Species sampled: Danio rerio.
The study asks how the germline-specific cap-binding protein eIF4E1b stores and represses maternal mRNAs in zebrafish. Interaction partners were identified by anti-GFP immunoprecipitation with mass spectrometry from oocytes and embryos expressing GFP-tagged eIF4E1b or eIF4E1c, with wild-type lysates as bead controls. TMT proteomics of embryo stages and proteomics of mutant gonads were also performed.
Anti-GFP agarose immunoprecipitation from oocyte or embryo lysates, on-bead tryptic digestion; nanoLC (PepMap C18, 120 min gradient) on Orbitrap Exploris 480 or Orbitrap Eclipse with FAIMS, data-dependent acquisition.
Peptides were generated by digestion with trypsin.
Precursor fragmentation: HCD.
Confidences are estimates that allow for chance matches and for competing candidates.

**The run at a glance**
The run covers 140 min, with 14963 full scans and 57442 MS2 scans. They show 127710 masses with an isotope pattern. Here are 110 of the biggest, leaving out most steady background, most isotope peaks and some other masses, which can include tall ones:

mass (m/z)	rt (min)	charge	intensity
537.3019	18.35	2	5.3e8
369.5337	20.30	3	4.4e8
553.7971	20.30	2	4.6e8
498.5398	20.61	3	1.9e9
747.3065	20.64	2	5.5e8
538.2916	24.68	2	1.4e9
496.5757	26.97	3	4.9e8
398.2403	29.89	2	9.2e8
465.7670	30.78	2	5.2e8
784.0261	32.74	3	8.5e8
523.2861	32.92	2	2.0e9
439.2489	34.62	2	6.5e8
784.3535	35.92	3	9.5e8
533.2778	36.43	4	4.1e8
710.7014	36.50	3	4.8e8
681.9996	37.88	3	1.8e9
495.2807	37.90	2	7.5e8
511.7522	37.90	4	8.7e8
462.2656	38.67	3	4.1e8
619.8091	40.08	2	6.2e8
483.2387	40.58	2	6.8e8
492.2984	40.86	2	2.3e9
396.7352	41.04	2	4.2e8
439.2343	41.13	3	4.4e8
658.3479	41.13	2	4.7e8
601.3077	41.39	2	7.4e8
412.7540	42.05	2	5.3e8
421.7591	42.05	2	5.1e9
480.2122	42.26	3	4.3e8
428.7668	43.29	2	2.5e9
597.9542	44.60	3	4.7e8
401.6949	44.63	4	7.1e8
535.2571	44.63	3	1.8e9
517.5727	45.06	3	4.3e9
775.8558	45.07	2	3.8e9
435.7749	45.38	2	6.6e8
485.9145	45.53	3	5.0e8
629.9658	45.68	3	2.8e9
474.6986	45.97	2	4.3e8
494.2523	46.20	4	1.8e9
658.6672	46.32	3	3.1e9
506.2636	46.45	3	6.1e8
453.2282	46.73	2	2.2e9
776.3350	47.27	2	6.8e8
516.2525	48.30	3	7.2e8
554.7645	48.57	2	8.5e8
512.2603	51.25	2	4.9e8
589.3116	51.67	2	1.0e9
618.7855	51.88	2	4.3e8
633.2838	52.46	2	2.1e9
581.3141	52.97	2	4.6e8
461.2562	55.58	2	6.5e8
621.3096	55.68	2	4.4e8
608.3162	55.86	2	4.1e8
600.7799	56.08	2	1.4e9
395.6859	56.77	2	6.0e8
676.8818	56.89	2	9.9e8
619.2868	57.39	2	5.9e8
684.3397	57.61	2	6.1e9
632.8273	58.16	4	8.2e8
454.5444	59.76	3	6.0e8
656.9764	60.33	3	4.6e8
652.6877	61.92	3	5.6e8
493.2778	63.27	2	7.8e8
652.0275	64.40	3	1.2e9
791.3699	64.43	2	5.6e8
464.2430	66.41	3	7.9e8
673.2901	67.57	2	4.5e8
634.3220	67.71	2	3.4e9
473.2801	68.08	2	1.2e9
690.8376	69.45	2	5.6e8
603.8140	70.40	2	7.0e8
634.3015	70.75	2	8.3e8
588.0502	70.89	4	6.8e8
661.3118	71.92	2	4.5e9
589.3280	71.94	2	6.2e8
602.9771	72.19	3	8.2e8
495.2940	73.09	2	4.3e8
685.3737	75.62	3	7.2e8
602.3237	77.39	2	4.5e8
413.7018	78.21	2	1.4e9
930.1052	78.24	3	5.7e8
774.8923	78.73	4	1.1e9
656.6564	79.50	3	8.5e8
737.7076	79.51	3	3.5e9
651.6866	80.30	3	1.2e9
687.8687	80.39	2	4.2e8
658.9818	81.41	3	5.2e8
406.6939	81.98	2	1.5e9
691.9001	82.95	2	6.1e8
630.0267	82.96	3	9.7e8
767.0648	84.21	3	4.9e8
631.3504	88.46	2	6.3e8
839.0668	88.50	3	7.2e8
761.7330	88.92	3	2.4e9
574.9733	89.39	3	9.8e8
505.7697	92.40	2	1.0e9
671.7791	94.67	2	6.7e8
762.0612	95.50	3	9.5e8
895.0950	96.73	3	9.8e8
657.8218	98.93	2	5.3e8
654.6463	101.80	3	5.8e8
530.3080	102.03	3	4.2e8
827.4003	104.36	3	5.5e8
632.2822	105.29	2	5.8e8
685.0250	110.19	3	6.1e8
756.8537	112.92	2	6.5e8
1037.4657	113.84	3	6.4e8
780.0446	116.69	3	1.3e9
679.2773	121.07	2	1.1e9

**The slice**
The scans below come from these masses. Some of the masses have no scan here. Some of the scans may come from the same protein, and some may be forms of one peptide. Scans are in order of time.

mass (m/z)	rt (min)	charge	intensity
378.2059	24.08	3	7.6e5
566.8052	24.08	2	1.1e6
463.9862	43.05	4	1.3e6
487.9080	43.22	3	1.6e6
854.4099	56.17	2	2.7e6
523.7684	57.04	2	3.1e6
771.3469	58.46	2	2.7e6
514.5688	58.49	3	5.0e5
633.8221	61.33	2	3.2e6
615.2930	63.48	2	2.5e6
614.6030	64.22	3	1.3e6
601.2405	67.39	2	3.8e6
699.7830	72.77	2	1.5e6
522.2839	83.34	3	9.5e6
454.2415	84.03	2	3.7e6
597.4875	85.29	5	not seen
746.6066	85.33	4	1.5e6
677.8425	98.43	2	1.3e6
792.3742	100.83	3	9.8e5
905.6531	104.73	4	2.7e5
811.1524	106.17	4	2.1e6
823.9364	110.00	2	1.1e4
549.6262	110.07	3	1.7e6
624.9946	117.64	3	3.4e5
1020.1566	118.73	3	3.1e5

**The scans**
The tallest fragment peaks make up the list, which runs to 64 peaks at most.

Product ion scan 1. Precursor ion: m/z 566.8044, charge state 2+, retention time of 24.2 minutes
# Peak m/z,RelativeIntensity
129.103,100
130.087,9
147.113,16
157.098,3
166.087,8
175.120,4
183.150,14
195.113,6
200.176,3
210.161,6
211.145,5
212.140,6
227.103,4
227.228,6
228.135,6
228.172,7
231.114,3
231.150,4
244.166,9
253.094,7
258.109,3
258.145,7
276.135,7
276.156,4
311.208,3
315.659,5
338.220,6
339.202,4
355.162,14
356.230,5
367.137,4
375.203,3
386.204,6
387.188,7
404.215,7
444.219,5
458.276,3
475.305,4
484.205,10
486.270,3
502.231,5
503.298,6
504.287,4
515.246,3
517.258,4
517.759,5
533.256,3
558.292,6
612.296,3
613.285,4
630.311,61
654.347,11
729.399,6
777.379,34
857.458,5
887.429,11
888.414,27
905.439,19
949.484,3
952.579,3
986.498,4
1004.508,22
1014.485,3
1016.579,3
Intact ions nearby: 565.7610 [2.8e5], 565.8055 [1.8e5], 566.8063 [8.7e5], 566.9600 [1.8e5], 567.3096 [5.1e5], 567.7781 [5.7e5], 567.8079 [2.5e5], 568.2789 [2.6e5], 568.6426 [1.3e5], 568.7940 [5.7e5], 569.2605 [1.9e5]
Peak assignments: y1 +K = 147.11; y2 +E = 276.16; y3 +Q = 404.22; y4 +E = 533.26; y5 +P = 630.31; y5 2+ = 315.66; y6 +F = 777.38; y7 +Q = 905.44; y8 +V = 1004.51; b2 +KV = 228.17; b3 +Q = 356.23; b4 +F = 503.30; b6 +PE = 729.40; b7 +Q = 857.46; b8 +E = 986.50; y1-H2O = 129.10; y1-NH3 = 130.09; y2-H2O = 258.15; y3-H2O = 386.20; y3-NH3 = 387.19; y4-H2O = 515.25; y5-H2O = 612.30; y5-NH3 = 613.29; y7-H2O = 887.43; y7-NH3 = 888.41; y7-H2O 2+ = 444.22; b2-H2O = 210.16; b2-NH3 = 211.15; b3-H2O = 338.22; b3-NH3 = 339.20; b4-NH3 = 486.27; a2 = 200.18; a4 = 475.31; precursor-NH3 2+ = 558.29; int. PE = 227.10; int. VQ = 228.14; int. EQ = 258.11; int. QF = 276.14; int. PEQ = 355.16; int. VQF = 375.20; int. PEQE = 484.21; int. QFPE = 502.23
Peptide matches:
- KVQFPEQEK [0.99]
Protein: Alkaline phosphatase (alpl, F1Q5B5)

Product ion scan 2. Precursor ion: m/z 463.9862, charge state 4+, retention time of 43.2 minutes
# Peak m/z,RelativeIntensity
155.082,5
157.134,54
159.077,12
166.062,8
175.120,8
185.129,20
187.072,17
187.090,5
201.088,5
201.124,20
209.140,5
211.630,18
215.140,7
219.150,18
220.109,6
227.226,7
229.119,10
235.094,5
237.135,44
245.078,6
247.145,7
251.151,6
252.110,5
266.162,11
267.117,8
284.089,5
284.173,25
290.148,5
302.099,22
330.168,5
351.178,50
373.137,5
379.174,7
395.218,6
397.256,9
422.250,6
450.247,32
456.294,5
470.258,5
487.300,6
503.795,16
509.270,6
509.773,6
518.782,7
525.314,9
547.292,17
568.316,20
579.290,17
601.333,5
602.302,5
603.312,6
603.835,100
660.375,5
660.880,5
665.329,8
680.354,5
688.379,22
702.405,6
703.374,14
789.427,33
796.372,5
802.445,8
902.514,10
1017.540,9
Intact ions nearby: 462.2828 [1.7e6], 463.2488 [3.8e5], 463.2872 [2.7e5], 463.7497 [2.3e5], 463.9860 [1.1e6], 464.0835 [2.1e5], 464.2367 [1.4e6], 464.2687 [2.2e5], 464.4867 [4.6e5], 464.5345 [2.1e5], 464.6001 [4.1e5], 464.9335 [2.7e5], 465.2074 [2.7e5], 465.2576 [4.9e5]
Peak assignments: y2 +HK = 284.17; y3 +I = 397.26; y4 +Q = 525.31; y5 +Y = 688.38; y6 +T = 789.43; y6 2+ = 395.22; y7 +L = 902.51; y8 +D = 1017.54; y8 2+ = 509.27; y10 2+ +GE = 602.30; b2 +VH = 237.14; b3 +N = 351.18; b4 +V = 450.25; b5 +E = 579.29; b5 2+ = 290.15; y2-H2O = 266.16; a2 = 209.14; a4 = 422.25; int. GED-H2O = 284.09; int. GED = 302.10; int. DLT = 330.17; int. AGED = 373.14; y8 2+ 13C = 509.77
Peptide matches:
- VHNVEAGEDLTYQIHK [0.99]
Protein: Histone acetyltransferase type B catalytic subunit (hat1, Q66HU5)

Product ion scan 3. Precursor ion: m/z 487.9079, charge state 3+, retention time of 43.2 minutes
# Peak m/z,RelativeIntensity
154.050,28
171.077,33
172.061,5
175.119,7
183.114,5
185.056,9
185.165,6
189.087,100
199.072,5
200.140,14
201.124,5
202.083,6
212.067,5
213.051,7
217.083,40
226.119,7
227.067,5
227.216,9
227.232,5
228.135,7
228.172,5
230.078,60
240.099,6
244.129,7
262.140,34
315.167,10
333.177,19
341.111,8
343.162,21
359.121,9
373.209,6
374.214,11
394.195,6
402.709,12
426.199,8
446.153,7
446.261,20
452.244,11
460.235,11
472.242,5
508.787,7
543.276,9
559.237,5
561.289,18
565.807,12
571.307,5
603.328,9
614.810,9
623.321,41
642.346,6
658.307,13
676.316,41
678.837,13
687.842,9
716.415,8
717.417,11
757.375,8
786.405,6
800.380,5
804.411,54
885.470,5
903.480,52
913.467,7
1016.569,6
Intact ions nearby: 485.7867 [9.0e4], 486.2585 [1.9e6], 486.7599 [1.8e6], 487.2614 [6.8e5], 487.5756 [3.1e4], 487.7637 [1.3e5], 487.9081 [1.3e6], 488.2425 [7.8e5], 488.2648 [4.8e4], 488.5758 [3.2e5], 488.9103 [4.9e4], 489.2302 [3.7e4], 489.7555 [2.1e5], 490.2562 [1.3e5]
Peak assignments: y2 +DK = 262.14; y3 +A = 333.18; y4 +L = 446.26; y5 +D = 561.29; y6 +D = 676.32; y7 +K = 804.41; y7 2+ = 402.71; y8 +V = 903.48; y8 2+ = 452.24; y9 +I = 1016.57; y9 2+ = 508.79; y10 2+ +N = 565.81; y11 2+ +D = 623.32; y12 2+ +E = 687.84; b2 +SE = 217.08; b4 +DN = 446.15; b5 +I = 559.24; b6 +V = 658.31; b7 +K = 786.41; y2-H2O = 244.13; y3-H2O = 315.17; y5-H2O = 543.28; y7-NH3 2+ = 394.20; y8-H2O = 885.47; y11-NH3 2+ = 614.81; y12-H2O 2+ = 678.84; b2-H2O = 199.07; a2 = 189.09; int. NI-CO = 200.14; int. DN-CO = 202.08; int. NI = 228.14; int. VK = 228.17; int. DN = 230.08; int. EDN-H2O = 341.11; int. DNI = 343.16; int. EDN = 359.12; int. KDDL = 472.24
Peptide matches:
- SEDNIVKDDLADK [0.99]
Protein: Annexin A1a isoform X1 (anxa1a, A0A8M3AS99)

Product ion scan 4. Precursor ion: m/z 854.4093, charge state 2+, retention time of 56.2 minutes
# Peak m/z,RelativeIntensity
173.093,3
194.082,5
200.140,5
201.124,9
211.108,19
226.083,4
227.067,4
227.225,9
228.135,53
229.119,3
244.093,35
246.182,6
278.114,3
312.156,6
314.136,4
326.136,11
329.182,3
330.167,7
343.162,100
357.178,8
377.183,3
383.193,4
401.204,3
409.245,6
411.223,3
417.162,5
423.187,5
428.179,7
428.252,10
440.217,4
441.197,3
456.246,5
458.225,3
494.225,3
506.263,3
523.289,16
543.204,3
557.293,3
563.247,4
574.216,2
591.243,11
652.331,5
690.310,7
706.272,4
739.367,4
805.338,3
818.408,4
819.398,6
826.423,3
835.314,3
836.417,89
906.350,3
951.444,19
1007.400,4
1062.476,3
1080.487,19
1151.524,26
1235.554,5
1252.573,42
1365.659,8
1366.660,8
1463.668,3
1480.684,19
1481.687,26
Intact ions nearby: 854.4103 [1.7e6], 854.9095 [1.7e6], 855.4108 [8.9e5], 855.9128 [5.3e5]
Peak assignments: y2 +VK = 246.18; y3 +Y = 409.25; y4 +N = 523.29; y5 +E = 652.33; y6 +S = 739.37; y7 +P = 836.42; y8 +D = 951.44; y9 +E = 1080.49; y10 +A = 1151.52; y11 +T = 1252.57; y12 +I = 1365.66; y13 +D = 1480.68; b2 +VQ = 228.14; b3 +D = 343.16; b4 +I = 456.25; b5 +T = 557.29; y4-NH3 = 506.26; y7-H2O = 818.41; y9-H2O = 1062.48; y11-NH3 = 1235.55; y13-NH3 = 1463.67; b2-NH3 = 211.11; b3-NH3 = 326.14; a2 = 200.14; a4 = 428.25; int. TA = 173.09; int. DI-CO = 201.12; int. DI = 229.12; int. QD = 244.09; int. NY = 278.11; int. DIT-H2O = 312.16; int. PSE = 314.14; int. DIT = 330.17; int. QDI = 357.18; int. NYV = 377.18; int. DITA = 401.20; int. TAED = 417.16; int. PSEN = 428.18; int. QDIT = 458.23; int. PSENY = 591.24; int. PSENYV = 690.31; y12 13C = 1366.66; y13 13C = 1481.69
Peptide matches:
- VQDITAEDPSENYVK [0.99]
Protein: Histone acetyltransferase type B catalytic subunit (hat1, Q66HU5)

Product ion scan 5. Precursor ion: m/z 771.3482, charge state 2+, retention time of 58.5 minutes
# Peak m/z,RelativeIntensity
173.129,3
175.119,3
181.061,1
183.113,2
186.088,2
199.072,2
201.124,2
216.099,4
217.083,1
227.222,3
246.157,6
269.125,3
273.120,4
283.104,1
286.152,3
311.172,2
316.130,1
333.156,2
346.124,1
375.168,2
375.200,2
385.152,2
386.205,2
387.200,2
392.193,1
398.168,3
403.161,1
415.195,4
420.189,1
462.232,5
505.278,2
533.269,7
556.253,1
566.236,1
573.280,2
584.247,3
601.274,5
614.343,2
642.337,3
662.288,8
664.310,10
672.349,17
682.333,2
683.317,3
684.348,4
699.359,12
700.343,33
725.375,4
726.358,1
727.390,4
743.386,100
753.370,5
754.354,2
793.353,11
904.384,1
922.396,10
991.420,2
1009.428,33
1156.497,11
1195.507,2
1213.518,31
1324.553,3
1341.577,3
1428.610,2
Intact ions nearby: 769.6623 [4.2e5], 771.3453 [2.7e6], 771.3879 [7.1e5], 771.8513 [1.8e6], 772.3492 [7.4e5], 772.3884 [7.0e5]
Peak assignments: y1 +R = 175.12; y2 +A = 246.16; y3 +E = 375.20; y4 +S = 462.23; y6 +MA = 664.31; y7 +E = 793.35; y8 +E = 922.40; y10 +FS = 1156.50; y11 +G = 1213.52; y12 +Q = 1341.58; y13 +S = 1428.61; b2 +LS = 201.12; b4 +QG = 386.21; b5 +F = 533.27; b9 = 1009.43; y8-H2O = 904.38; y11-H2O = 1195.51; y12-NH3 = 1324.55; y12-H2O 2+ = 662.29; b2-H2O = 183.11; b3-H2O = 311.17; b9-H2O = 991.42; a2 = 173.13; a5 = 505.28; int. SQG = 273.12; int. QGF = 333.16; int. SEE = 346.12; int. SQGF = 420.19
Peptide matches:
- LSQGFSEEMASEAR [0.99]
Protein: Histone acetyltransferase type B catalytic subunit (hat1, Q66HU5)

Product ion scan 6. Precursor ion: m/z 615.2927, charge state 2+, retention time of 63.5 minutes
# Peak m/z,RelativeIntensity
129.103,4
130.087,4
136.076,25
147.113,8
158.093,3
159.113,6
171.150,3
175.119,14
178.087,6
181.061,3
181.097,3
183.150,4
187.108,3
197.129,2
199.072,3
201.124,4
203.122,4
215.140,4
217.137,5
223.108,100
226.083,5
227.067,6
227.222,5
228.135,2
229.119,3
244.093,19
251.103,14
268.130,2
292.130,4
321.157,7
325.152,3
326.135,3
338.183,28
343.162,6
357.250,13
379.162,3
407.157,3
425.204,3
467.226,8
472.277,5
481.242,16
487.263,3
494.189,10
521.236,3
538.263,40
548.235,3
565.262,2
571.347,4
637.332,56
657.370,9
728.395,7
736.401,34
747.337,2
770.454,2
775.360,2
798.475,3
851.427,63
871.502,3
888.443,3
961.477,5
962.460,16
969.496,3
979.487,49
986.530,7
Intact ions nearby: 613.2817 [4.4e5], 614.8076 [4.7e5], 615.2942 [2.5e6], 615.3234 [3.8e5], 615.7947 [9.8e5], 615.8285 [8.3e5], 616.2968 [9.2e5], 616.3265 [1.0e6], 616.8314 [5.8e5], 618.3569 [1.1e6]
Peak assignments: y1 +R = 175.12; y2 +Y = 338.18; y3 +E = 467.23; y4 +A = 538.26; y5 +V = 637.33; y6 +V = 736.40; y7 +D = 851.43; y8 +Q = 979.49; b2 +SY = 251.10; b3 +Q = 379.16; b4 +D = 494.19; y1-NH3 = 158.09; y2-NH3 = 321.16; y4-NH3 = 521.24; y8-H2O = 961.48; y8-NH3 = 962.46; y8-H2O 2+ = 481.24; a2 = 223.11; int. QD = 244.09; int. YQ = 292.13; int. QDV = 343.16; int. YQD = 407.16; immonium Y = 136.08
Peptide matches:
- SYQDVVAEYR [0.99]
Protein: Histone acetyltransferase type B catalytic subunit (hat1, Q66HU5)

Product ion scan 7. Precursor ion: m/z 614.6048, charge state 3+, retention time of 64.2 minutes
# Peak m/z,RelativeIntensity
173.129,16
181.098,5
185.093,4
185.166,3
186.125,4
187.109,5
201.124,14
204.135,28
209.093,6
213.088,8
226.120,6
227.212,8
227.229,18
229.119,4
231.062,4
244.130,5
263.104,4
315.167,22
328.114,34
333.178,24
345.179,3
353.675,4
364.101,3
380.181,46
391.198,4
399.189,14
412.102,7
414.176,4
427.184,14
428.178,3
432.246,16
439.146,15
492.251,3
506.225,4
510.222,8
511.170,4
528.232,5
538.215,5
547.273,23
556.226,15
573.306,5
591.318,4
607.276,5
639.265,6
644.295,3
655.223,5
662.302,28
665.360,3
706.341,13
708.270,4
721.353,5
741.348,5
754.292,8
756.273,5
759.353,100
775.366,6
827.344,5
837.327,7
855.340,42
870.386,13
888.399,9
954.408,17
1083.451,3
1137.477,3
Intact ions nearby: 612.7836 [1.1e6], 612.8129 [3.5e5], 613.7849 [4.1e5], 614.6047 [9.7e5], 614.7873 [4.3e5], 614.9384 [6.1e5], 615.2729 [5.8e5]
Peak assignments: y2 +GK = 204.14; y3 +E = 333.18; y4 +V = 432.25; y5 +D = 547.27; y6 +D = 662.30; y7 +P = 759.35; y7 2+ = 380.18; y8 +E = 888.40; b2 +VT = 201.12; b5 +DKF = 591.32; b6 +D = 706.34; b6 2+ = 353.68; b7 +C[+45.9877] = 855.34; b7 2+ = 428.18; b8 +V = 954.41; b9 +E = 1083.45; y2-H2O = 186.13; y2-NH3 = 187.11; y3-H2O = 315.17; y6-H2O = 644.30; y7-H2O = 741.35; y8-H2O = 870.39; b5-H2O = 573.31; b7-H2O = 837.33; b11-H2O 2+ = 639.27; a2 = 173.13; a7 = 827.34; int. PD-CO = 185.09; int. PD = 213.09; int. VE = 229.12; int. DD = 231.06; int. DK = 244.13; int. FD = 263.10; int. PDD = 328.11; int. TDK = 345.18; int. DC[+45.9877]V = 364.10; int. DKF = 391.20; int. FDC[+45.9877] = 412.10; int. PDDV = 427.18; int. DKFD = 506.23; int. FDC[+45.9877]V = 511.17; int. PDDVE = 556.23
Peptide matches:
- VTDKFDC[+45.9877]VEPDDVEGK [0.90]
Protein: Histone acetyltransferase type B catalytic subunit (hat1, Q66HU5)

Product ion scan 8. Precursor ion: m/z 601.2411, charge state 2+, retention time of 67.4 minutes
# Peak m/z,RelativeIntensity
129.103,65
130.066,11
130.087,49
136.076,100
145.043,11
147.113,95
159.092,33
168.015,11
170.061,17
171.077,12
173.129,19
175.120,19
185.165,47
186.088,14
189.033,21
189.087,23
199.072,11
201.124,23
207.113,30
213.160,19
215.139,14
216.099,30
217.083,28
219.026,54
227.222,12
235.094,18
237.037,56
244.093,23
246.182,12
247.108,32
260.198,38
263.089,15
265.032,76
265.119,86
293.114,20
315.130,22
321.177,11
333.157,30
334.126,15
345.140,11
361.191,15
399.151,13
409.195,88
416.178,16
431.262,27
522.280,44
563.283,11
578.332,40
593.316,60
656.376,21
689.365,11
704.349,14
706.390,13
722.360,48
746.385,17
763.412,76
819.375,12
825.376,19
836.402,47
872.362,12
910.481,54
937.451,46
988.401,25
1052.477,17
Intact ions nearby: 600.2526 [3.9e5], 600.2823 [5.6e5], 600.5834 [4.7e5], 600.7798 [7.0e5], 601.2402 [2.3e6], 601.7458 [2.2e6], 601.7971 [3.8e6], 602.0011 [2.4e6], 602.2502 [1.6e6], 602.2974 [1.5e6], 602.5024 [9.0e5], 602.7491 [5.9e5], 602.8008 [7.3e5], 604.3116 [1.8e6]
Peak assignments: y1 +K = 147.11; y2 +L = 260.20; y3 +C[+45.9877] = 409.20; y4 +I = 522.28; y5 +A = 593.32; y6 +E = 722.36; y7 +N = 836.40; y8 +T = 937.45; y9 +D = 1052.48; b2 +C[+45.9877]D = 265.03; y1-H2O = 129.10; y1-NH3 = 130.09; y6-H2O = 704.35; y7-NH3 = 819.38; a2 = 237.04; int. NEA = 315.13; int. AIC[+45.9877] = 334.13; int. TNE = 345.14; int. TNEA = 416.18
Peptide matches:
- C[+45.9877]DTNEAIC[+45.9877]LK [0.90]
Protein: Histone acetyltransferase type B catalytic subunit (hat1, Q66HU5)
Looks chimeric with: EYFGQFGQVK (2+), giving y2 = 246.18; b2 = 293.11; y4 = 431.26; y5 = 578.33; y6 = 706.39; y7 = 763.41; y8 = 910.48

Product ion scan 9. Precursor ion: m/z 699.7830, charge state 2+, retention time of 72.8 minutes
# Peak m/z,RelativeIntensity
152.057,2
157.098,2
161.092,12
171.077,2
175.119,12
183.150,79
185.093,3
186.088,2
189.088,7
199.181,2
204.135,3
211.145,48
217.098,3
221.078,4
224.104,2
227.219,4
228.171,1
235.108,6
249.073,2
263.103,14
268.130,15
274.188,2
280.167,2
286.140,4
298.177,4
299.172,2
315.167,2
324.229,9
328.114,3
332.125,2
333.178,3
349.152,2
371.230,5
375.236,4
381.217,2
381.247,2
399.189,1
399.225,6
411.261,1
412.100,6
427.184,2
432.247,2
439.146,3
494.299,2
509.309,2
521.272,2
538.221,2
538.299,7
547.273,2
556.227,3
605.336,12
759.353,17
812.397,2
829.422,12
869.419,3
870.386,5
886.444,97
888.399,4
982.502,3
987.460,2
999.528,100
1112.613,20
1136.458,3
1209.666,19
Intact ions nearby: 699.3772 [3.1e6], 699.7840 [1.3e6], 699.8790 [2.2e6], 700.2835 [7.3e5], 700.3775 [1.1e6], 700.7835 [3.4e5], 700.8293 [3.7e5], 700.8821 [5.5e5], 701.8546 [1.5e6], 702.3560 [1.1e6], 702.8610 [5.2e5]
Compared with scan 7, this peptide measures about 443.24 Da lighter. The peaks in common include that scan's y2, y3, y4, y5, y7 and y8. Shifted by that mass: scan 7's b6 to 263.10 (b2 here), b7 to 412.10 (b3 here).
Peak assignments: y2 +GK = 204.14; y3 +E = 333.18; y4 +V = 432.25; y5 +D = 547.27; y7 +PD = 759.35; y8 +E = 888.40; y9 +V = 987.46; y10 +C[+45.9877] = 1136.46; b2 +FD = 263.10; b3 +C[+45.9877] = 412.10; y3-H2O = 315.17; y8-H2O = 870.39; a2 = 235.11
Peptide matches:
- FDC[+45.9877]VEPDDVEGK [0.90]
Protein: Histone acetyltransferase type B catalytic subunit (hat1, Q66HU5)
Looks chimeric with: TSPILGQYYTVR (2+), giving y1 = 175.12; b2 = 189.09; y2 = 274.19; b3 = 286.14; y3 = 375.24; b4 = 399.23; y4 = 538.30; y6 = 829.42; y7 = 886.44; y8 = 999.53; y9 = 1112.61; y10 = 1209.67

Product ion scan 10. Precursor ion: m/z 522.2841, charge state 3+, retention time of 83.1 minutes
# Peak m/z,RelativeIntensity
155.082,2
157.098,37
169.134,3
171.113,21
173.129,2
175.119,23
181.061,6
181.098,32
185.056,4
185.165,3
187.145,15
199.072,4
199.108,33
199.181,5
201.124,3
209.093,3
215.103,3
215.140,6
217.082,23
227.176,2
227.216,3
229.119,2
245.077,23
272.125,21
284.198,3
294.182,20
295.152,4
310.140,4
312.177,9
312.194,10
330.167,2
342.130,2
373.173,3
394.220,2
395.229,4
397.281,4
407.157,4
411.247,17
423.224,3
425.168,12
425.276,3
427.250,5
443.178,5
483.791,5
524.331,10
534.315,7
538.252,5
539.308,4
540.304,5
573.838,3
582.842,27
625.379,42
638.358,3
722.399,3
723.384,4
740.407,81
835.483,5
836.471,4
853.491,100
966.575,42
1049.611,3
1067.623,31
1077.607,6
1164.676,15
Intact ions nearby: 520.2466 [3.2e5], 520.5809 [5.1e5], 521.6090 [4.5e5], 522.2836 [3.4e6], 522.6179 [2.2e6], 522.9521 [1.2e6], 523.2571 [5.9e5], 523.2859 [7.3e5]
Peak assignments: y1 +R = 175.12; y2 +H = 312.18; y3 +V = 411.25; y4 +L = 524.33; y5 +T = 625.38; y6 +D = 740.41; y7 +I = 853.49; y7 2+ = 427.25; y8 +I = 966.58; y8 2+ = 483.79; y9 +T = 1067.62; y9 2+ = 534.32; y10 +P = 1164.68; y10 2+ = 582.84; b2 +GV = 157.10; b3 +D = 272.13; y2-NH3 = 295.15; y3-NH3 = 394.22; y6-H2O = 722.40; y6-NH3 = 723.38; y7-H2O = 835.48; y7-NH3 = 836.47; y9-H2O = 1049.61; y10-H2O 2+ = 573.84; y11-H2O 2+ = 638.36; int. PT-CO = 171.11; int. PT-H2O = 181.10; int. TI-CO = 187.15; int. DT-H2O = 199.07; int. PT = 199.11; int. II-CO = 199.18; int. ID-CO = 201.12; int. VD = 215.10; int. TI = 215.14; int. DT = 217.08; int. II = 227.18; int. ID = 229.12; int. DE = 245.08; int. PTI-H2O = 294.18; int. PTI = 312.19; int. IDT = 330.17; int. DEP = 342.13; int. PTII = 425.28; int. DEPT = 443.18; int. PTIID = 540.30
Peptide matches:
- GVDEPTIIDTLVHR [0.99]
Protein: Annexin A1a isoform X1 (anxa1a, A0A8M3AS99)

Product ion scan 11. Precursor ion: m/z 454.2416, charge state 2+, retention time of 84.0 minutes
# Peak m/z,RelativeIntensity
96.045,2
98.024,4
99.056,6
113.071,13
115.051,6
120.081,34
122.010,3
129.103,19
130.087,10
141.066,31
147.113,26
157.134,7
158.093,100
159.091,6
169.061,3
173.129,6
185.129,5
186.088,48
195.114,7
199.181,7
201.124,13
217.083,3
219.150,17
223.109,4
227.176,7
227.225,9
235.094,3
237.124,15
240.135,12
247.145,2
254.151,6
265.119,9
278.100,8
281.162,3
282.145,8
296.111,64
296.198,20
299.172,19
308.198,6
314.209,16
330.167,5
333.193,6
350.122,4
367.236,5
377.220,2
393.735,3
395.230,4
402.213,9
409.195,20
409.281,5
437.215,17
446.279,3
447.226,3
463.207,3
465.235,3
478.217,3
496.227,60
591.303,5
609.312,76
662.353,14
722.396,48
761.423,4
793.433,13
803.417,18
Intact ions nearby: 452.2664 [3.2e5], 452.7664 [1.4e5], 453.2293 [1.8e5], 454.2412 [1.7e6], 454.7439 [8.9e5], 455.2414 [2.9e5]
Peak assignments: y1 +K = 147.11; y2 +C[+45.9877] = 296.11; y3 +L = 409.20; y4 +S = 496.23; y5 +L = 609.31; y6 +L = 722.40; y7 +A = 793.43; b2 +NA = 186.09; b3 +L = 299.17; y1-H2O = 129.10; y1-NH3 = 130.09; y2-H2O = 278.10; y4-H2O = 478.22; y5-H2O = 591.30; b2-NH3 = 169.06; b3-H2O = 281.16; b3-NH3 = 282.15; b4-NH3 = 395.23; a2 = 158.09; int. AL-CO = 157.13; int. LS-CO = 173.13; int. AL = 185.13; int. LL-CO = 199.18; int. LS = 201.12; int. LL = 227.18; int. LLS-H2O = 296.20; int. LLS = 314.21; int. SLC[+45.9877] = 350.12; int. LSLC[+45.9877] = 463.21
Peptide matches:
- NALLSLC[+45.9877]K [0.90]
Protein: Annexin A1a isoform X1 (anxa1a, A0A8M3AS99)

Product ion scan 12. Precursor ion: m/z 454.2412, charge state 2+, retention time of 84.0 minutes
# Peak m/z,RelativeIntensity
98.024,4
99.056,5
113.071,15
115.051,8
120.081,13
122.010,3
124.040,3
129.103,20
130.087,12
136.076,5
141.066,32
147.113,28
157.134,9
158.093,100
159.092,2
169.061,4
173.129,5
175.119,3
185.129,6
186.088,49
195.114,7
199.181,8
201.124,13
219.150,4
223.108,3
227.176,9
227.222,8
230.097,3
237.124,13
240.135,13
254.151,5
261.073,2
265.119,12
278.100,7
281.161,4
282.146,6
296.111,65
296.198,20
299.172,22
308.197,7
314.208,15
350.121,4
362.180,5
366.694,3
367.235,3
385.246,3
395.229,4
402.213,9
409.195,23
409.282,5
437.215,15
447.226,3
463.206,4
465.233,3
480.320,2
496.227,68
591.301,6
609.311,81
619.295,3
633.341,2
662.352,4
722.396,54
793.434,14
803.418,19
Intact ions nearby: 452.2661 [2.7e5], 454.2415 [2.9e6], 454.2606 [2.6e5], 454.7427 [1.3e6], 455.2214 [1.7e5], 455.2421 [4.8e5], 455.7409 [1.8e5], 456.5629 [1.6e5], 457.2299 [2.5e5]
Same precursor as scan 11 and at about the same time. Shared peaks include that scan's b3, y1, y2, y3, y4, y5, y6 and y7.
Peak assignments: y1 +K = 147.11; y2 +C[+45.9877] = 296.11; y3 +L = 409.20; y4 +S = 496.23; y5 +L = 609.31; y6 +L = 722.40; y7 +A = 793.43; b2 +NA = 186.09; b3 +L = 299.17; y1-H2O = 129.10; y1-NH3 = 130.09; y2-H2O = 278.10; y5-H2O = 591.30; b2-NH3 = 169.06; b3-H2O = 281.16; b3-NH3 = 282.15; b4-NH3 = 395.23; a2 = 158.09; int. AL-CO = 157.13; int. LS-CO = 173.13; int. AL = 185.13; int. LL-CO = 199.18; int. LS = 201.12; int. LL = 227.18; int. LLS-H2O = 296.20; int. LLS = 314.21; int. SLC[+45.9877] = 350.12; int. ALLS = 385.25; int. LSLC[+45.9877] = 463.21
Peptide matches:
- NALLSLC[+45.9877]K [0.90]
Protein: Annexin A1a isoform X1 (anxa1a, A0A8M3AS99)

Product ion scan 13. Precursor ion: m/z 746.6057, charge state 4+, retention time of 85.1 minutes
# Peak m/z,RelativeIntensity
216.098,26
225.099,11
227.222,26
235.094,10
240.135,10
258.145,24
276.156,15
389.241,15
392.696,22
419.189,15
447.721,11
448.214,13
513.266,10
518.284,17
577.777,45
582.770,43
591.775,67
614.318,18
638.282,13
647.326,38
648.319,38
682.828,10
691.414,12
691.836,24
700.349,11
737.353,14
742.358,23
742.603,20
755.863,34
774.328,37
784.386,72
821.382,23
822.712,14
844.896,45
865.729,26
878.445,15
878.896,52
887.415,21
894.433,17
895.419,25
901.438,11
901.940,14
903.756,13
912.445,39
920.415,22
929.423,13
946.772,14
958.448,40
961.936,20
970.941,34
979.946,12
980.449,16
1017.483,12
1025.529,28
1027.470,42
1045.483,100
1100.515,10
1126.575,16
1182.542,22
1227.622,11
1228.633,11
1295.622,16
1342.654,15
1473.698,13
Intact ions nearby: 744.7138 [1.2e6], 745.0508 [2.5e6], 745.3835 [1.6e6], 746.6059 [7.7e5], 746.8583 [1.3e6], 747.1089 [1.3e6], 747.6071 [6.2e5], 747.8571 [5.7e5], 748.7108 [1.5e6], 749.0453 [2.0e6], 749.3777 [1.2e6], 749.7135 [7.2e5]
Peak assignments: y2 +EK = 276.16; y3 +L = 389.24; y4 +E = 518.28; y5 +E = 647.33; y6 +H = 784.39; y6 2+ = 392.70; y7 +Q = 912.45; y8 +L = 1025.53; y8 2+ = 513.27; y9 +T = 1126.58; y10 +T = 1227.62; y10 2+ = 614.32; y11 +D = 1342.65; y12 +M = 1473.70; y12 2+ = 737.35; y14 2+ +SQ = 844.90; y15 2+ +I = 901.44; b3 +C[+45.9877]LR = 419.19; b6 +PEE = 774.33; b7 +L = 887.42; b8 +A = 958.45; b9 +S = 1045.48; b10 +H = 1182.54; b10 2+ = 591.78; b11 +I = 1295.62; b11 2+ = 648.32; b12 2+ +S = 691.84; b13 2+ +Q = 755.86; b14 2+ +M = 821.38; b15 2+ +D = 878.90; b16 2+ +T = 929.42; b17 2+ +T = 979.95; b19 2+ +LQ = 1100.52; b21 3+ +HE = 822.71; b22 3+ +E = 865.73; y2-H2O = 258.15; y7-H2O = 894.43; y7-NH3 = 895.42; y7-H2O 2+ = 447.72; b9-H2O = 1027.47; b10-H2O 2+ = 582.77; b12-H2O 2+ = 682.83; b16-H2O 2+ = 920.42; b17-H2O 2+ = 970.94; a2 = 235.09; a9 = 1017.48; int. SQ = 216.10; int. SH = 225.10; y15 2+ 13C = 901.94; b17 2+ 13C = 980.45; y10 13C = 1228.63
Peptide matches:
- C[+45.9877]LRPEELASHISQMDTTLQHEELEK [0.90]
Protein: Histone acetyltransferase type B catalytic subunit (hat1, Q66HU5)

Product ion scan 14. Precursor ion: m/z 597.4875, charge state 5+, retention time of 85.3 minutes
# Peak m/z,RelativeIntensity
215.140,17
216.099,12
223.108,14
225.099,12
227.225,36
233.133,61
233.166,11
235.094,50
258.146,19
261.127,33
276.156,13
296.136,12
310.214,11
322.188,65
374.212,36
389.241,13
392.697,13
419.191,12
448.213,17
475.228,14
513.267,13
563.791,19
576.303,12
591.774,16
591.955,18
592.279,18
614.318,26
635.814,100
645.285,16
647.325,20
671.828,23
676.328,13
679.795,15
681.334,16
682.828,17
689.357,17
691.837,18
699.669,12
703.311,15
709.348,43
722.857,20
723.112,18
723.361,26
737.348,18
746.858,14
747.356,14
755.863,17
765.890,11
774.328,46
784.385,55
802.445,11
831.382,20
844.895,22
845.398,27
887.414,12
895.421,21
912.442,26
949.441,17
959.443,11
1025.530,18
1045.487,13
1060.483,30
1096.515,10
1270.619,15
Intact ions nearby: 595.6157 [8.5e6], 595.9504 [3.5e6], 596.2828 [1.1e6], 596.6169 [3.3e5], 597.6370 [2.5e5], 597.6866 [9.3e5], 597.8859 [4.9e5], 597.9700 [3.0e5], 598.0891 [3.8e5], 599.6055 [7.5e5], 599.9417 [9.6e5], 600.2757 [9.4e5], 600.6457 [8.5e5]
The same neutral mass as scan 13, at another charge and at about the same time. Shared peaks include scan 13's y6, y6 2+, y7, y8, y8 2+, y10 2+, y12 2+ and y14 2+.
Peak assignments: y2 +EK = 276.16; y3 +L = 389.24; y5 +EE = 647.33; y6 +H = 784.39; y6 2+ = 392.70; y7 +Q = 912.44; y8 +L = 1025.53; y8 2+ = 513.27; y9 2+ +T = 563.79; y10 2+ +T = 614.32; y11 2+ +D = 671.83; y12 2+ +M = 737.35; y14 2+ +SQ = 844.90; y18 3+ = 699.67; b3 +C[+45.9877]LR = 419.19; b5 +PE = 645.29; b6 +E = 774.33; b7 +L = 887.41; b9 +AS = 1045.49; b10 2+ +H = 591.77; b12 2+ +IS = 691.84; b13 2+ +Q = 755.86; y2-H2O = 258.15; y7-NH3 = 895.42; b12-H2O 2+ = 682.83; b13-H2O 2+ = 746.86; b13-NH3 2+ = 747.36; a2 = 235.09; int. TL = 215.14; int. SQ = 216.10; int. SH = 225.10; int. ASH = 296.14; b10 2+ 13C = 592.28; y14 2+ 13C = 845.40
Peptide matches:
- C[+45.9877]LRPEELASHISQMDTTLQHEELEK [0.90]
Protein: Histone acetyltransferase type B catalytic subunit (hat1, Q66HU5)

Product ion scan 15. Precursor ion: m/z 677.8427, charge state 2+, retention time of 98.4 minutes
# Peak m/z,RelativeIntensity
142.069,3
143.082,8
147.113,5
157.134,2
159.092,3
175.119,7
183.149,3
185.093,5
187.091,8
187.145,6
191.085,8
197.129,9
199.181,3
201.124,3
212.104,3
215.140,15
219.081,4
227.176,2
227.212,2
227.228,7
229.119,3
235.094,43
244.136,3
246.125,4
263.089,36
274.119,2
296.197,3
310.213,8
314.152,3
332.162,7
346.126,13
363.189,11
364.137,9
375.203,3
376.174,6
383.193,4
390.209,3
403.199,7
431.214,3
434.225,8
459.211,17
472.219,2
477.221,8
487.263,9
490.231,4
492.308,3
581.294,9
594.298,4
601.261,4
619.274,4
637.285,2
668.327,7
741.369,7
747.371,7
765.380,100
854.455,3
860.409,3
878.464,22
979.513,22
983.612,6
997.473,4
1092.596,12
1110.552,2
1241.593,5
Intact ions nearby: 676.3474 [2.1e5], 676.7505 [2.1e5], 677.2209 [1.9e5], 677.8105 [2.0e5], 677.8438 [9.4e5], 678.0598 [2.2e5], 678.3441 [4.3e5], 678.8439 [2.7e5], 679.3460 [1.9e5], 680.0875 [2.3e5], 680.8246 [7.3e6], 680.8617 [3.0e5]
Peak assignments: y1 +K = 147.11; y3 +SE = 363.19; y4 +A = 434.23; y5 +F = 581.29; y6 +S = 668.33; y7 +P = 765.38; y7 2+ = 383.19; y8 +L = 878.46; y9 +T = 979.51; y10 +L = 1092.60; y11 +C[+45.9877] = 1241.59; b2 +LC[+45.9877] = 263.09; b3 +L = 376.17; b4 +T = 477.22; y7-H2O = 747.37; b4-H2O = 459.21; a2 = 235.09; int. PS = 185.09; int. LT-CO = 187.15; int. LT-H2O = 197.13; int. LT = 215.14; int. PSF-H2O = 314.15; int. PSF = 332.16; int. C[+45.9877]LT-H2O = 346.13; int. C[+45.9877]LT = 364.14; int. PSFA = 403.20; int. PSFAS = 490.23; int. PSFASE = 619.27
Peptide matches:
- LC[+45.9877]LTLPSFASEK [0.90]
Protein: Histone acetyltransferase type B catalytic subunit (hat1, Q66HU5)

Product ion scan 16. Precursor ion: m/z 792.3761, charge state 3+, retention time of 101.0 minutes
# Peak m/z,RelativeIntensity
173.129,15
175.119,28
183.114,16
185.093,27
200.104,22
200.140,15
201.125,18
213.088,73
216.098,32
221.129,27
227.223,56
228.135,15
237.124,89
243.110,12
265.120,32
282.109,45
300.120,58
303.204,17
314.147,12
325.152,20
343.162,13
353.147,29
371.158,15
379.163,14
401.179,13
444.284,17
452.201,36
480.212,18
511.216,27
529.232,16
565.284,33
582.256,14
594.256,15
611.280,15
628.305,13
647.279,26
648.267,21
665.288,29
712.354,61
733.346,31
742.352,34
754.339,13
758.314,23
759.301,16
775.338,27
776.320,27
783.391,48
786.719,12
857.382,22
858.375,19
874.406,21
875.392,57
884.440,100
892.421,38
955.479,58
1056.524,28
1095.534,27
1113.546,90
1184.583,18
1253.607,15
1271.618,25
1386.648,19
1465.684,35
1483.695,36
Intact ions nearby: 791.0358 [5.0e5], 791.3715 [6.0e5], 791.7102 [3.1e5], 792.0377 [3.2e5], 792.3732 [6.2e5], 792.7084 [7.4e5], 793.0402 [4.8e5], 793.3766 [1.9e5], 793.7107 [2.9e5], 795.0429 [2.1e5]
Peak assignments: y3 +GVK = 303.20; y4 +C[+45.9877] = 452.20; y5 +L = 565.28; y6 +F = 712.35; y7 +A = 783.39; y8 +T = 884.44; y9 +A = 955.48; y10 +T = 1056.52; y11 +G = 1113.55; y12 +A = 1184.58; y13 +S = 1271.62; y14 +D = 1386.65; y15 +P = 1483.70; y15 2+ = 742.35; b2 +TY = 265.12; b3 +N = 379.16; b4 +T = 480.21; b5 +N = 594.26; b6 +A = 665.29; b8 +QV = 892.42; y11-H2O = 1095.53; y13-H2O = 1253.61; y15-H2O = 1465.68; y15-H2O 2+ = 733.35; b6-H2O = 647.28; b6-NH3 = 648.27; b7-H2O = 775.34; b7-NH3 = 776.32; b8-H2O = 874.41; b8-NH3 = 875.39; a2 = 237.12; int. PD-CO = 185.09; int. AQ = 200.10; int. QV-CO = 200.14; int. PD = 213.09; int. NT = 216.10; int. QV = 228.14; int. PDS-H2O = 282.11; int. PDS = 300.12; int. NAQ = 314.15; int. PDSA = 371.16; int. NTNA = 401.18
Peptide matches:
- TYNTNAQVPDSAGTATAFLC[+45.9877]GVK [0.90]
Protein: Alkaline phosphatase (alpl, F1Q5B5)

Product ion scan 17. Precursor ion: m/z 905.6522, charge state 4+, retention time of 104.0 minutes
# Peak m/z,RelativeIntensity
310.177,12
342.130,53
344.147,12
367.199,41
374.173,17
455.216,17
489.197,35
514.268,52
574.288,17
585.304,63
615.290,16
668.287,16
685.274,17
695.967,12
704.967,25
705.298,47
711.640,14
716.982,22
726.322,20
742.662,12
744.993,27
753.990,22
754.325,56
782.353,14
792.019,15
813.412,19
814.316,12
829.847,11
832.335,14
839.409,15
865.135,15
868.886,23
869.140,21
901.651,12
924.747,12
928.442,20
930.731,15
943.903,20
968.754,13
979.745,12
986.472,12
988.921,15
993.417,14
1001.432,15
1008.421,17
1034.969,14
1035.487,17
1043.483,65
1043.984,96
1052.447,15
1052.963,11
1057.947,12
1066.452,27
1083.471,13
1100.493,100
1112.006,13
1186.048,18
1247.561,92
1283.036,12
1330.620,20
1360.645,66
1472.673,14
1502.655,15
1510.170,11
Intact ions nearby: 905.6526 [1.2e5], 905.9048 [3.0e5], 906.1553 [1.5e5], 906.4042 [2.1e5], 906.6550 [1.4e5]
Peak assignments: y2 +YK = 310.18; y3 +G = 367.20; y4 +F = 514.27; y5 +A = 585.30; y7 +EV = 813.41; y8 +D = 928.44; y9 +D = 1043.48; y10 +G = 1100.49; y11 +F = 1247.56; y12 +L = 1360.65; y19 2+ = 1112.01; y30 4+ = 868.89; b3 +FPE = 374.17; b4 +D = 489.20; b7 +IDD = 832.34; b18 2+ = 1066.45; b19 3+ +Q = 753.99; y10-NH3 = 1083.47; y18-NH3 2+ = 1034.97; b17-H2O 2+ = 988.92; int. PED = 342.13; int. DID = 344.15; int. PEDI = 455.22; int. PEDIDD = 685.27; int. PEFSHQ = 726.32; b19 3+ 13C = 754.33; y30 4+ 13C = 869.14
Peptide matches:
- FPEDIDDESTTFHPEFSHQLFGDDEVAFGYK [0.99]
Protein: Histone acetyltransferase type B catalytic subunit (hat1, Q66HU5)

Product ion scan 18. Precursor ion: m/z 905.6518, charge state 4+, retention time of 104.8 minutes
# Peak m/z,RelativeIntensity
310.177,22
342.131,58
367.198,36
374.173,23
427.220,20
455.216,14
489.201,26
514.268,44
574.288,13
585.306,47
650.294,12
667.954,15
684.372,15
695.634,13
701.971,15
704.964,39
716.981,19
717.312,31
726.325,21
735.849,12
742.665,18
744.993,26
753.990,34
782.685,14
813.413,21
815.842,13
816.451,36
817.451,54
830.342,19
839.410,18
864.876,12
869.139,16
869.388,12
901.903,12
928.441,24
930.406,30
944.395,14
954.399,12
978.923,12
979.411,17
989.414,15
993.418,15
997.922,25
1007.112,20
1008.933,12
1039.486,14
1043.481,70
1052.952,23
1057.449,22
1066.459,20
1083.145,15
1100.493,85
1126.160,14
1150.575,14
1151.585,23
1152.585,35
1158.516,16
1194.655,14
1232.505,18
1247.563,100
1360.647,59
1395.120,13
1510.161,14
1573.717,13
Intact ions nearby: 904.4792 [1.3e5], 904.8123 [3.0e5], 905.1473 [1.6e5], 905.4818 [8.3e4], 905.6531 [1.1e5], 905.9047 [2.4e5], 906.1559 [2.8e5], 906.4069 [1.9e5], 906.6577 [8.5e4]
The same precursor as scan 17. The peaks in common include scan 17's y4, y5, y7, y8, y9, y10, y11 and y12.
Peak assignments: y2 +YK = 310.18; y3 +G = 367.20; y4 +F = 514.27; y5 +A = 585.31; y6 +V = 684.37; y7 +E = 813.41; y8 +D = 928.44; y9 +D = 1043.48; y10 +G = 1100.49; y11 +F = 1247.56; y12 +L = 1360.65; b3 +FPE = 374.17; b4 +D = 489.20; b6 +ID = 717.31; b16 2+ = 954.40; b17 2+ +S = 997.92; b18 2+ +H = 1066.46; b19 3+ +Q = 753.99; b25 3+ = 979.41; y13-H2O 2+ = 735.85; b11-H2O = 1232.51; b18-H2O 2+ = 1057.45; int. PED = 342.13; int. PEDI = 455.22; int. PEFSHQ = 726.33
Peptide matches:
- FPEDIDDESTTFHPEFSHQLFGDDEVAFGYK [0.99]
Protein: Histone acetyltransferase type B catalytic subunit (hat1, Q66HU5)

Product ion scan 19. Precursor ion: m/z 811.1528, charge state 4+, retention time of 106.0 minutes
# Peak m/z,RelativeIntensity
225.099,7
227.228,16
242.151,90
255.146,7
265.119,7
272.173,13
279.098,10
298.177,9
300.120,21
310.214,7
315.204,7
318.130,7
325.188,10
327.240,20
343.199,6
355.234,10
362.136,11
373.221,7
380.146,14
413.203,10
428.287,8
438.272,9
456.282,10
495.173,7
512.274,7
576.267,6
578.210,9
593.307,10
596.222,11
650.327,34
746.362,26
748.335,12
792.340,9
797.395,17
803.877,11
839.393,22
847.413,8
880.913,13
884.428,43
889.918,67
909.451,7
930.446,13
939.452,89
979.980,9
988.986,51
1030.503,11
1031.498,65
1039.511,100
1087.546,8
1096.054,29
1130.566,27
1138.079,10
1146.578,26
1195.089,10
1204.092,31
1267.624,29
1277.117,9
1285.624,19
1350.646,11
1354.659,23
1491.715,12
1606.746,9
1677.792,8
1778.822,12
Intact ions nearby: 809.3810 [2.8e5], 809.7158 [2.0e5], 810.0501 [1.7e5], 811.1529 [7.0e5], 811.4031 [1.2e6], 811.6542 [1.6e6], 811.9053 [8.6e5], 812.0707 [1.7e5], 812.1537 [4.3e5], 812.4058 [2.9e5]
Peak assignments: y2 +PR = 272.17; y3 +T = 373.22; y5 +GY = 593.31; y6 +G = 650.33; y7 +F = 797.40; y8 +S = 884.43; y9 +F = 1031.50; y10 +V = 1130.57; y11 +H = 1267.62; y12 +S = 1354.66; y13 +H = 1491.72; y13 2+ = 746.36; y14 +D = 1606.75; y14 2+ = 803.88; y15 +A = 1677.79; y15 2+ = 839.39; y16 +T = 1778.82; y16 2+ = 889.92; y17 2+ +V = 939.45; y18 2+ +V = 988.99; y19 2+ +T = 1039.51; y20 2+ +L = 1096.05; y21 2+ +T = 1146.58; y22 2+ +D = 1204.09; y23 2+ +Y = 1285.62; b3 +AGL = 242.15; b4 +L = 355.23; b5 +T = 456.28; y2-NH3 = 255.15; y16-H2O 2+ = 880.91; y17-H2O 2+ = 930.45; y18-H2O 2+ = 979.98; y19-H2O 2+ = 1030.50; y20-NH3 2+ = 1087.55; y22-H2O 2+ = 1195.09; y23-NH3 2+ = 1277.12; b5-H2O = 438.27; a4 = 327.24; a5 = 428.29; int. HS = 225.10; int. YT = 265.12; int. YD = 279.10; int. TSE-H2O = 300.12; int. TSE = 318.13; int. SEY-H2O = 362.14; int. SEY = 380.15; int. SEYD = 495.17
Peptide matches:
- AGLLTSEYDTLTVVTADHSHVFSFGGYTPR [0.99]
Protein: Alkaline phosphatase (alpl, F1Q5B5)

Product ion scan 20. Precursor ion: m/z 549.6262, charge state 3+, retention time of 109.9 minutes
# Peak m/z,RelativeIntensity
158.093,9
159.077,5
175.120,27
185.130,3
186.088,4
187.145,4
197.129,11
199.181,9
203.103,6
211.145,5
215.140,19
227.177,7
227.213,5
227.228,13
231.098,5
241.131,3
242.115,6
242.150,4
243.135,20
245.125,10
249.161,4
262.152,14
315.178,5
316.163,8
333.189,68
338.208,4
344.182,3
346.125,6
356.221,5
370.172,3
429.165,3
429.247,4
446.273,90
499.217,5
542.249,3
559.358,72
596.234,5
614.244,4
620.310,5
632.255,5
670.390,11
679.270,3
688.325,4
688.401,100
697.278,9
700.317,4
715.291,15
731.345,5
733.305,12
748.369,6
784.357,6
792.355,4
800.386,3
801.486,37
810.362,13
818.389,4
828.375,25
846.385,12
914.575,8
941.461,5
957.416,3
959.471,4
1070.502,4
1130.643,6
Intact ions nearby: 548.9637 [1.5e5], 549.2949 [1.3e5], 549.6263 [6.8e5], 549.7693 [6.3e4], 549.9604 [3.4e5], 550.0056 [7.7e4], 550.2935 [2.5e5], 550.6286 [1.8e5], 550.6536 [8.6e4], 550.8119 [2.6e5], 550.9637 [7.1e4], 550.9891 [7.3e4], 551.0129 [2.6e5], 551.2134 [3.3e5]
Peak assignments: y1 +R = 175.12; y2 +S = 262.15; y3 +A = 333.19; y4 +L = 446.27; y5 +I = 559.36; y6 +E = 688.40; y7 +I = 801.49; y8 +L = 914.58; y10 +DT = 1130.64; b3 +GAG = 186.09; b7 = 632.26; b8 +T = 733.31; b9 +L = 846.39; b10 +I = 959.47; y2-NH3 = 245.13; y3-H2O = 315.18; y3-NH3 = 316.16; y4-NH3 = 429.25; y6-H2O = 670.39; b5-H2O = 370.17; b6-H2O = 499.22; b7-H2O = 614.24; b8-H2O = 715.29; b9-H2O = 828.38; b10-H2O = 941.46; b11-H2O = 1070.50; a3 = 158.09; a9 = 818.39; int. GT = 159.08; int. LA = 185.13; int. TL-CO = 187.15; int. TL-H2O = 197.13; int. LI-CO = 199.18; int. TT = 203.10; int. TL = 215.14; int. LI = 227.18; int. TE = 231.10; int. IE = 243.14; int. LIE-H2O = 338.21; int. TED = 346.13; int. LIE = 356.22
Peptide matches:
- GAGTTEDTLIEILASR [0.99]
Protein: Annexin A1a isoform X1 (anxa1a, A0A8M3AS99)

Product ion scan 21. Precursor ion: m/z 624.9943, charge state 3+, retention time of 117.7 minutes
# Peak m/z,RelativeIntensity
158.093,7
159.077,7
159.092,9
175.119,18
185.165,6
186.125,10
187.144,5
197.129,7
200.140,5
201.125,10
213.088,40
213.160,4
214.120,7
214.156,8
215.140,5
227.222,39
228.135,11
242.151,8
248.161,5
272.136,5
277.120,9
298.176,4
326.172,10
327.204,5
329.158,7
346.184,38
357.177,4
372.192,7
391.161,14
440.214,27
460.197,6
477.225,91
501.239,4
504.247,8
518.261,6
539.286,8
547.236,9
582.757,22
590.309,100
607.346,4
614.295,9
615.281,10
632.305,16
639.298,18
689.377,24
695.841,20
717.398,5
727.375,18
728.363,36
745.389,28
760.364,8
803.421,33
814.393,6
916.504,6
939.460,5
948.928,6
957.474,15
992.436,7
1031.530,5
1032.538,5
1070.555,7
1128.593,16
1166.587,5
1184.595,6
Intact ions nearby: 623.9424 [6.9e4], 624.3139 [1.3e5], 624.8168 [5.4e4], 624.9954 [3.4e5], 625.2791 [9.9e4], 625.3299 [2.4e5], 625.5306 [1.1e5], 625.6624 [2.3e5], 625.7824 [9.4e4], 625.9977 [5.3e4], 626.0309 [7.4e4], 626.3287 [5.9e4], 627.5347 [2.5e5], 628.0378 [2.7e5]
Peak assignments: y1 +R = 175.12; y4 +GGG = 346.18; y5 +M = 477.23; y6 +I = 590.31; y7 +V = 689.38; y8 +N = 803.42; y9 +I = 916.50; y10 +D = 1031.53; y11 +P = 1128.59; b2 +QL = 242.15; b4 +FE = 518.26; b5 +N = 632.31; b6 +I = 745.39; b8 +PD = 957.47; b9 +I = 1070.56; b10 +N = 1184.60; y1-NH3 = 158.09; y3-NH3 = 272.14; y4-NH3 = 329.16; y5-NH3 = 460.20; b3-NH3 = 372.19; b4-NH3 = 501.24; b5-H2O = 614.30; b5-NH3 = 615.28; b6-H2O = 727.38; b6-NH3 = 728.36; b8-H2O = 939.46; b10-H2O = 1166.59; a2 = 214.16; a6 = 717.40; int. VI-CO = 185.17; int. NV-CO = 186.13; int. NI-CO = 200.14; int. PD = 213.09; int. VI = 213.16; int. NV = 214.12; int. NI = 228.14; int. FE = 277.12; int. IPD = 326.17; int. INV = 327.20; int. ENI = 357.18; int. FEN = 391.16; int. NIPD = 440.21; int. LFEN = 504.25; int. PDINV = 539.29; y10 13C = 1032.54
Peptide matches:
- QLFENIPDINVIMGGGR [0.99]
Protein: Alkaline phosphatase (alpl, F1Q5B5)

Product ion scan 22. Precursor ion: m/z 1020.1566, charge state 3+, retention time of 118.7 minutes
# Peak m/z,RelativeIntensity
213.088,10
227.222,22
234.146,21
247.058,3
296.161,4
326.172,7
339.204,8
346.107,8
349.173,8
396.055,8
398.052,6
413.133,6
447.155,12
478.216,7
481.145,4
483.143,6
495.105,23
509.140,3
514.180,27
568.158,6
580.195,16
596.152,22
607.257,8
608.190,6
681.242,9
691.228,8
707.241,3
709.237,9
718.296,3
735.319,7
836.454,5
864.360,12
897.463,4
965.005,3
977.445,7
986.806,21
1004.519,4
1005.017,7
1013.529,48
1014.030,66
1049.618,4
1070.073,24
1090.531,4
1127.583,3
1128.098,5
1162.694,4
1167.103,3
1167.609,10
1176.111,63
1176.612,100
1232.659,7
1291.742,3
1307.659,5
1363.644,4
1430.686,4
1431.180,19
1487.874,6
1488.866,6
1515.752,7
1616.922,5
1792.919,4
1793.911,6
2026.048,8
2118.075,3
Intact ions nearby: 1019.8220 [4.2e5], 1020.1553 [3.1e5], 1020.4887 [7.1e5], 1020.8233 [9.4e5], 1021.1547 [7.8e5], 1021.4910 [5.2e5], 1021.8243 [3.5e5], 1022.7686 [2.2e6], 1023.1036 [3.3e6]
Peak assignments: none made
Peptide matches: unassigned

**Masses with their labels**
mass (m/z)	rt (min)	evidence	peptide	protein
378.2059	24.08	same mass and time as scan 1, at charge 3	KVQFPEQEK	alpl
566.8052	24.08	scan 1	KVQFPEQEK	alpl
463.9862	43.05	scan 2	VHNVEAGEDLTYQIHK	hat1
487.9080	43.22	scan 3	SEDNIVKDDLADK	anxa1a
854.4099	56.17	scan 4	VQDITAEDPSENYVK	hat1
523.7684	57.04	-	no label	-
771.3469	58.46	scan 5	LSQGFSEEMASEAR	hat1
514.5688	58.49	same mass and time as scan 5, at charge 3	LSQGFSEEMASEAR	hat1
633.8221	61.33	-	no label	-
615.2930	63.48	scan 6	SYQDVVAEYR	hat1
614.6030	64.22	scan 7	VTDKFDC[+45.9877]VEPDDVEGK	hat1
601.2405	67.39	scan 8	C[+45.9877]DTNEAIC[+45.9877]LK	hat1
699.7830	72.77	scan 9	FDC[+45.9877]VEPDDVEGK	hat1
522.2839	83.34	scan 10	GVDEPTIIDTLVHR	anxa1a
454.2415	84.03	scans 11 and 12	NALLSLC[+45.9877]K	anxa1a
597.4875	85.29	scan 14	C[+45.9877]LRPEELASHISQMDTTLQHEELEK	hat1
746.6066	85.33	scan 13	C[+45.9877]LRPEELASHISQMDTTLQHEELEK	hat1
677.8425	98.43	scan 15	LC[+45.9877]LTLPSFASEK	hat1
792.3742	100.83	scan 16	TYNTNAQVPDSAGTATAFLC[+45.9877]GVK	alpl
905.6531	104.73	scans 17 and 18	FPEDIDDESTTFHPEFSHQLFGDDEVAFGYK	hat1
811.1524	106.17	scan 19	AGLLTSEYDTLTVVTADHSHVFSFGGYTPR	alpl
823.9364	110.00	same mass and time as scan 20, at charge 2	GAGTTEDTLIEILASR	anxa1a
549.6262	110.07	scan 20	GAGTTEDTLIEILASR	anxa1a
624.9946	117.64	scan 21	QLFENIPDINVIMGGGR	alpl
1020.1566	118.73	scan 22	no label	-

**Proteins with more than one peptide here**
- Scans 1, 16, 19 and 21: 4 peptides of Alkaline phosphatase (alpl, F1Q5B5). These scans cover residues 53-61, 137-159, 244-260 and 398-427 of its 561 residues.
- Scans 2, 4, 5, 6, 7, 8, 9, 13, 14, 15, 17 and 18: 10 peptides of Histone acetyltransferase type B catalytic subunit (hat1, Q66HU5). These scans cover residues 16-25, 29-59, 84-99, 137-152, 259-273, 282-307 and 365-399 of its 408 residues.
- Scans 3, 10, 11, 12 and 20: 4 peptides of Annexin A1a isoform X1 (anxa1a, A0A8M3AS99). These scans cover residues 54-67, 124-139, 173-180 and 184-196 of its 340 residues.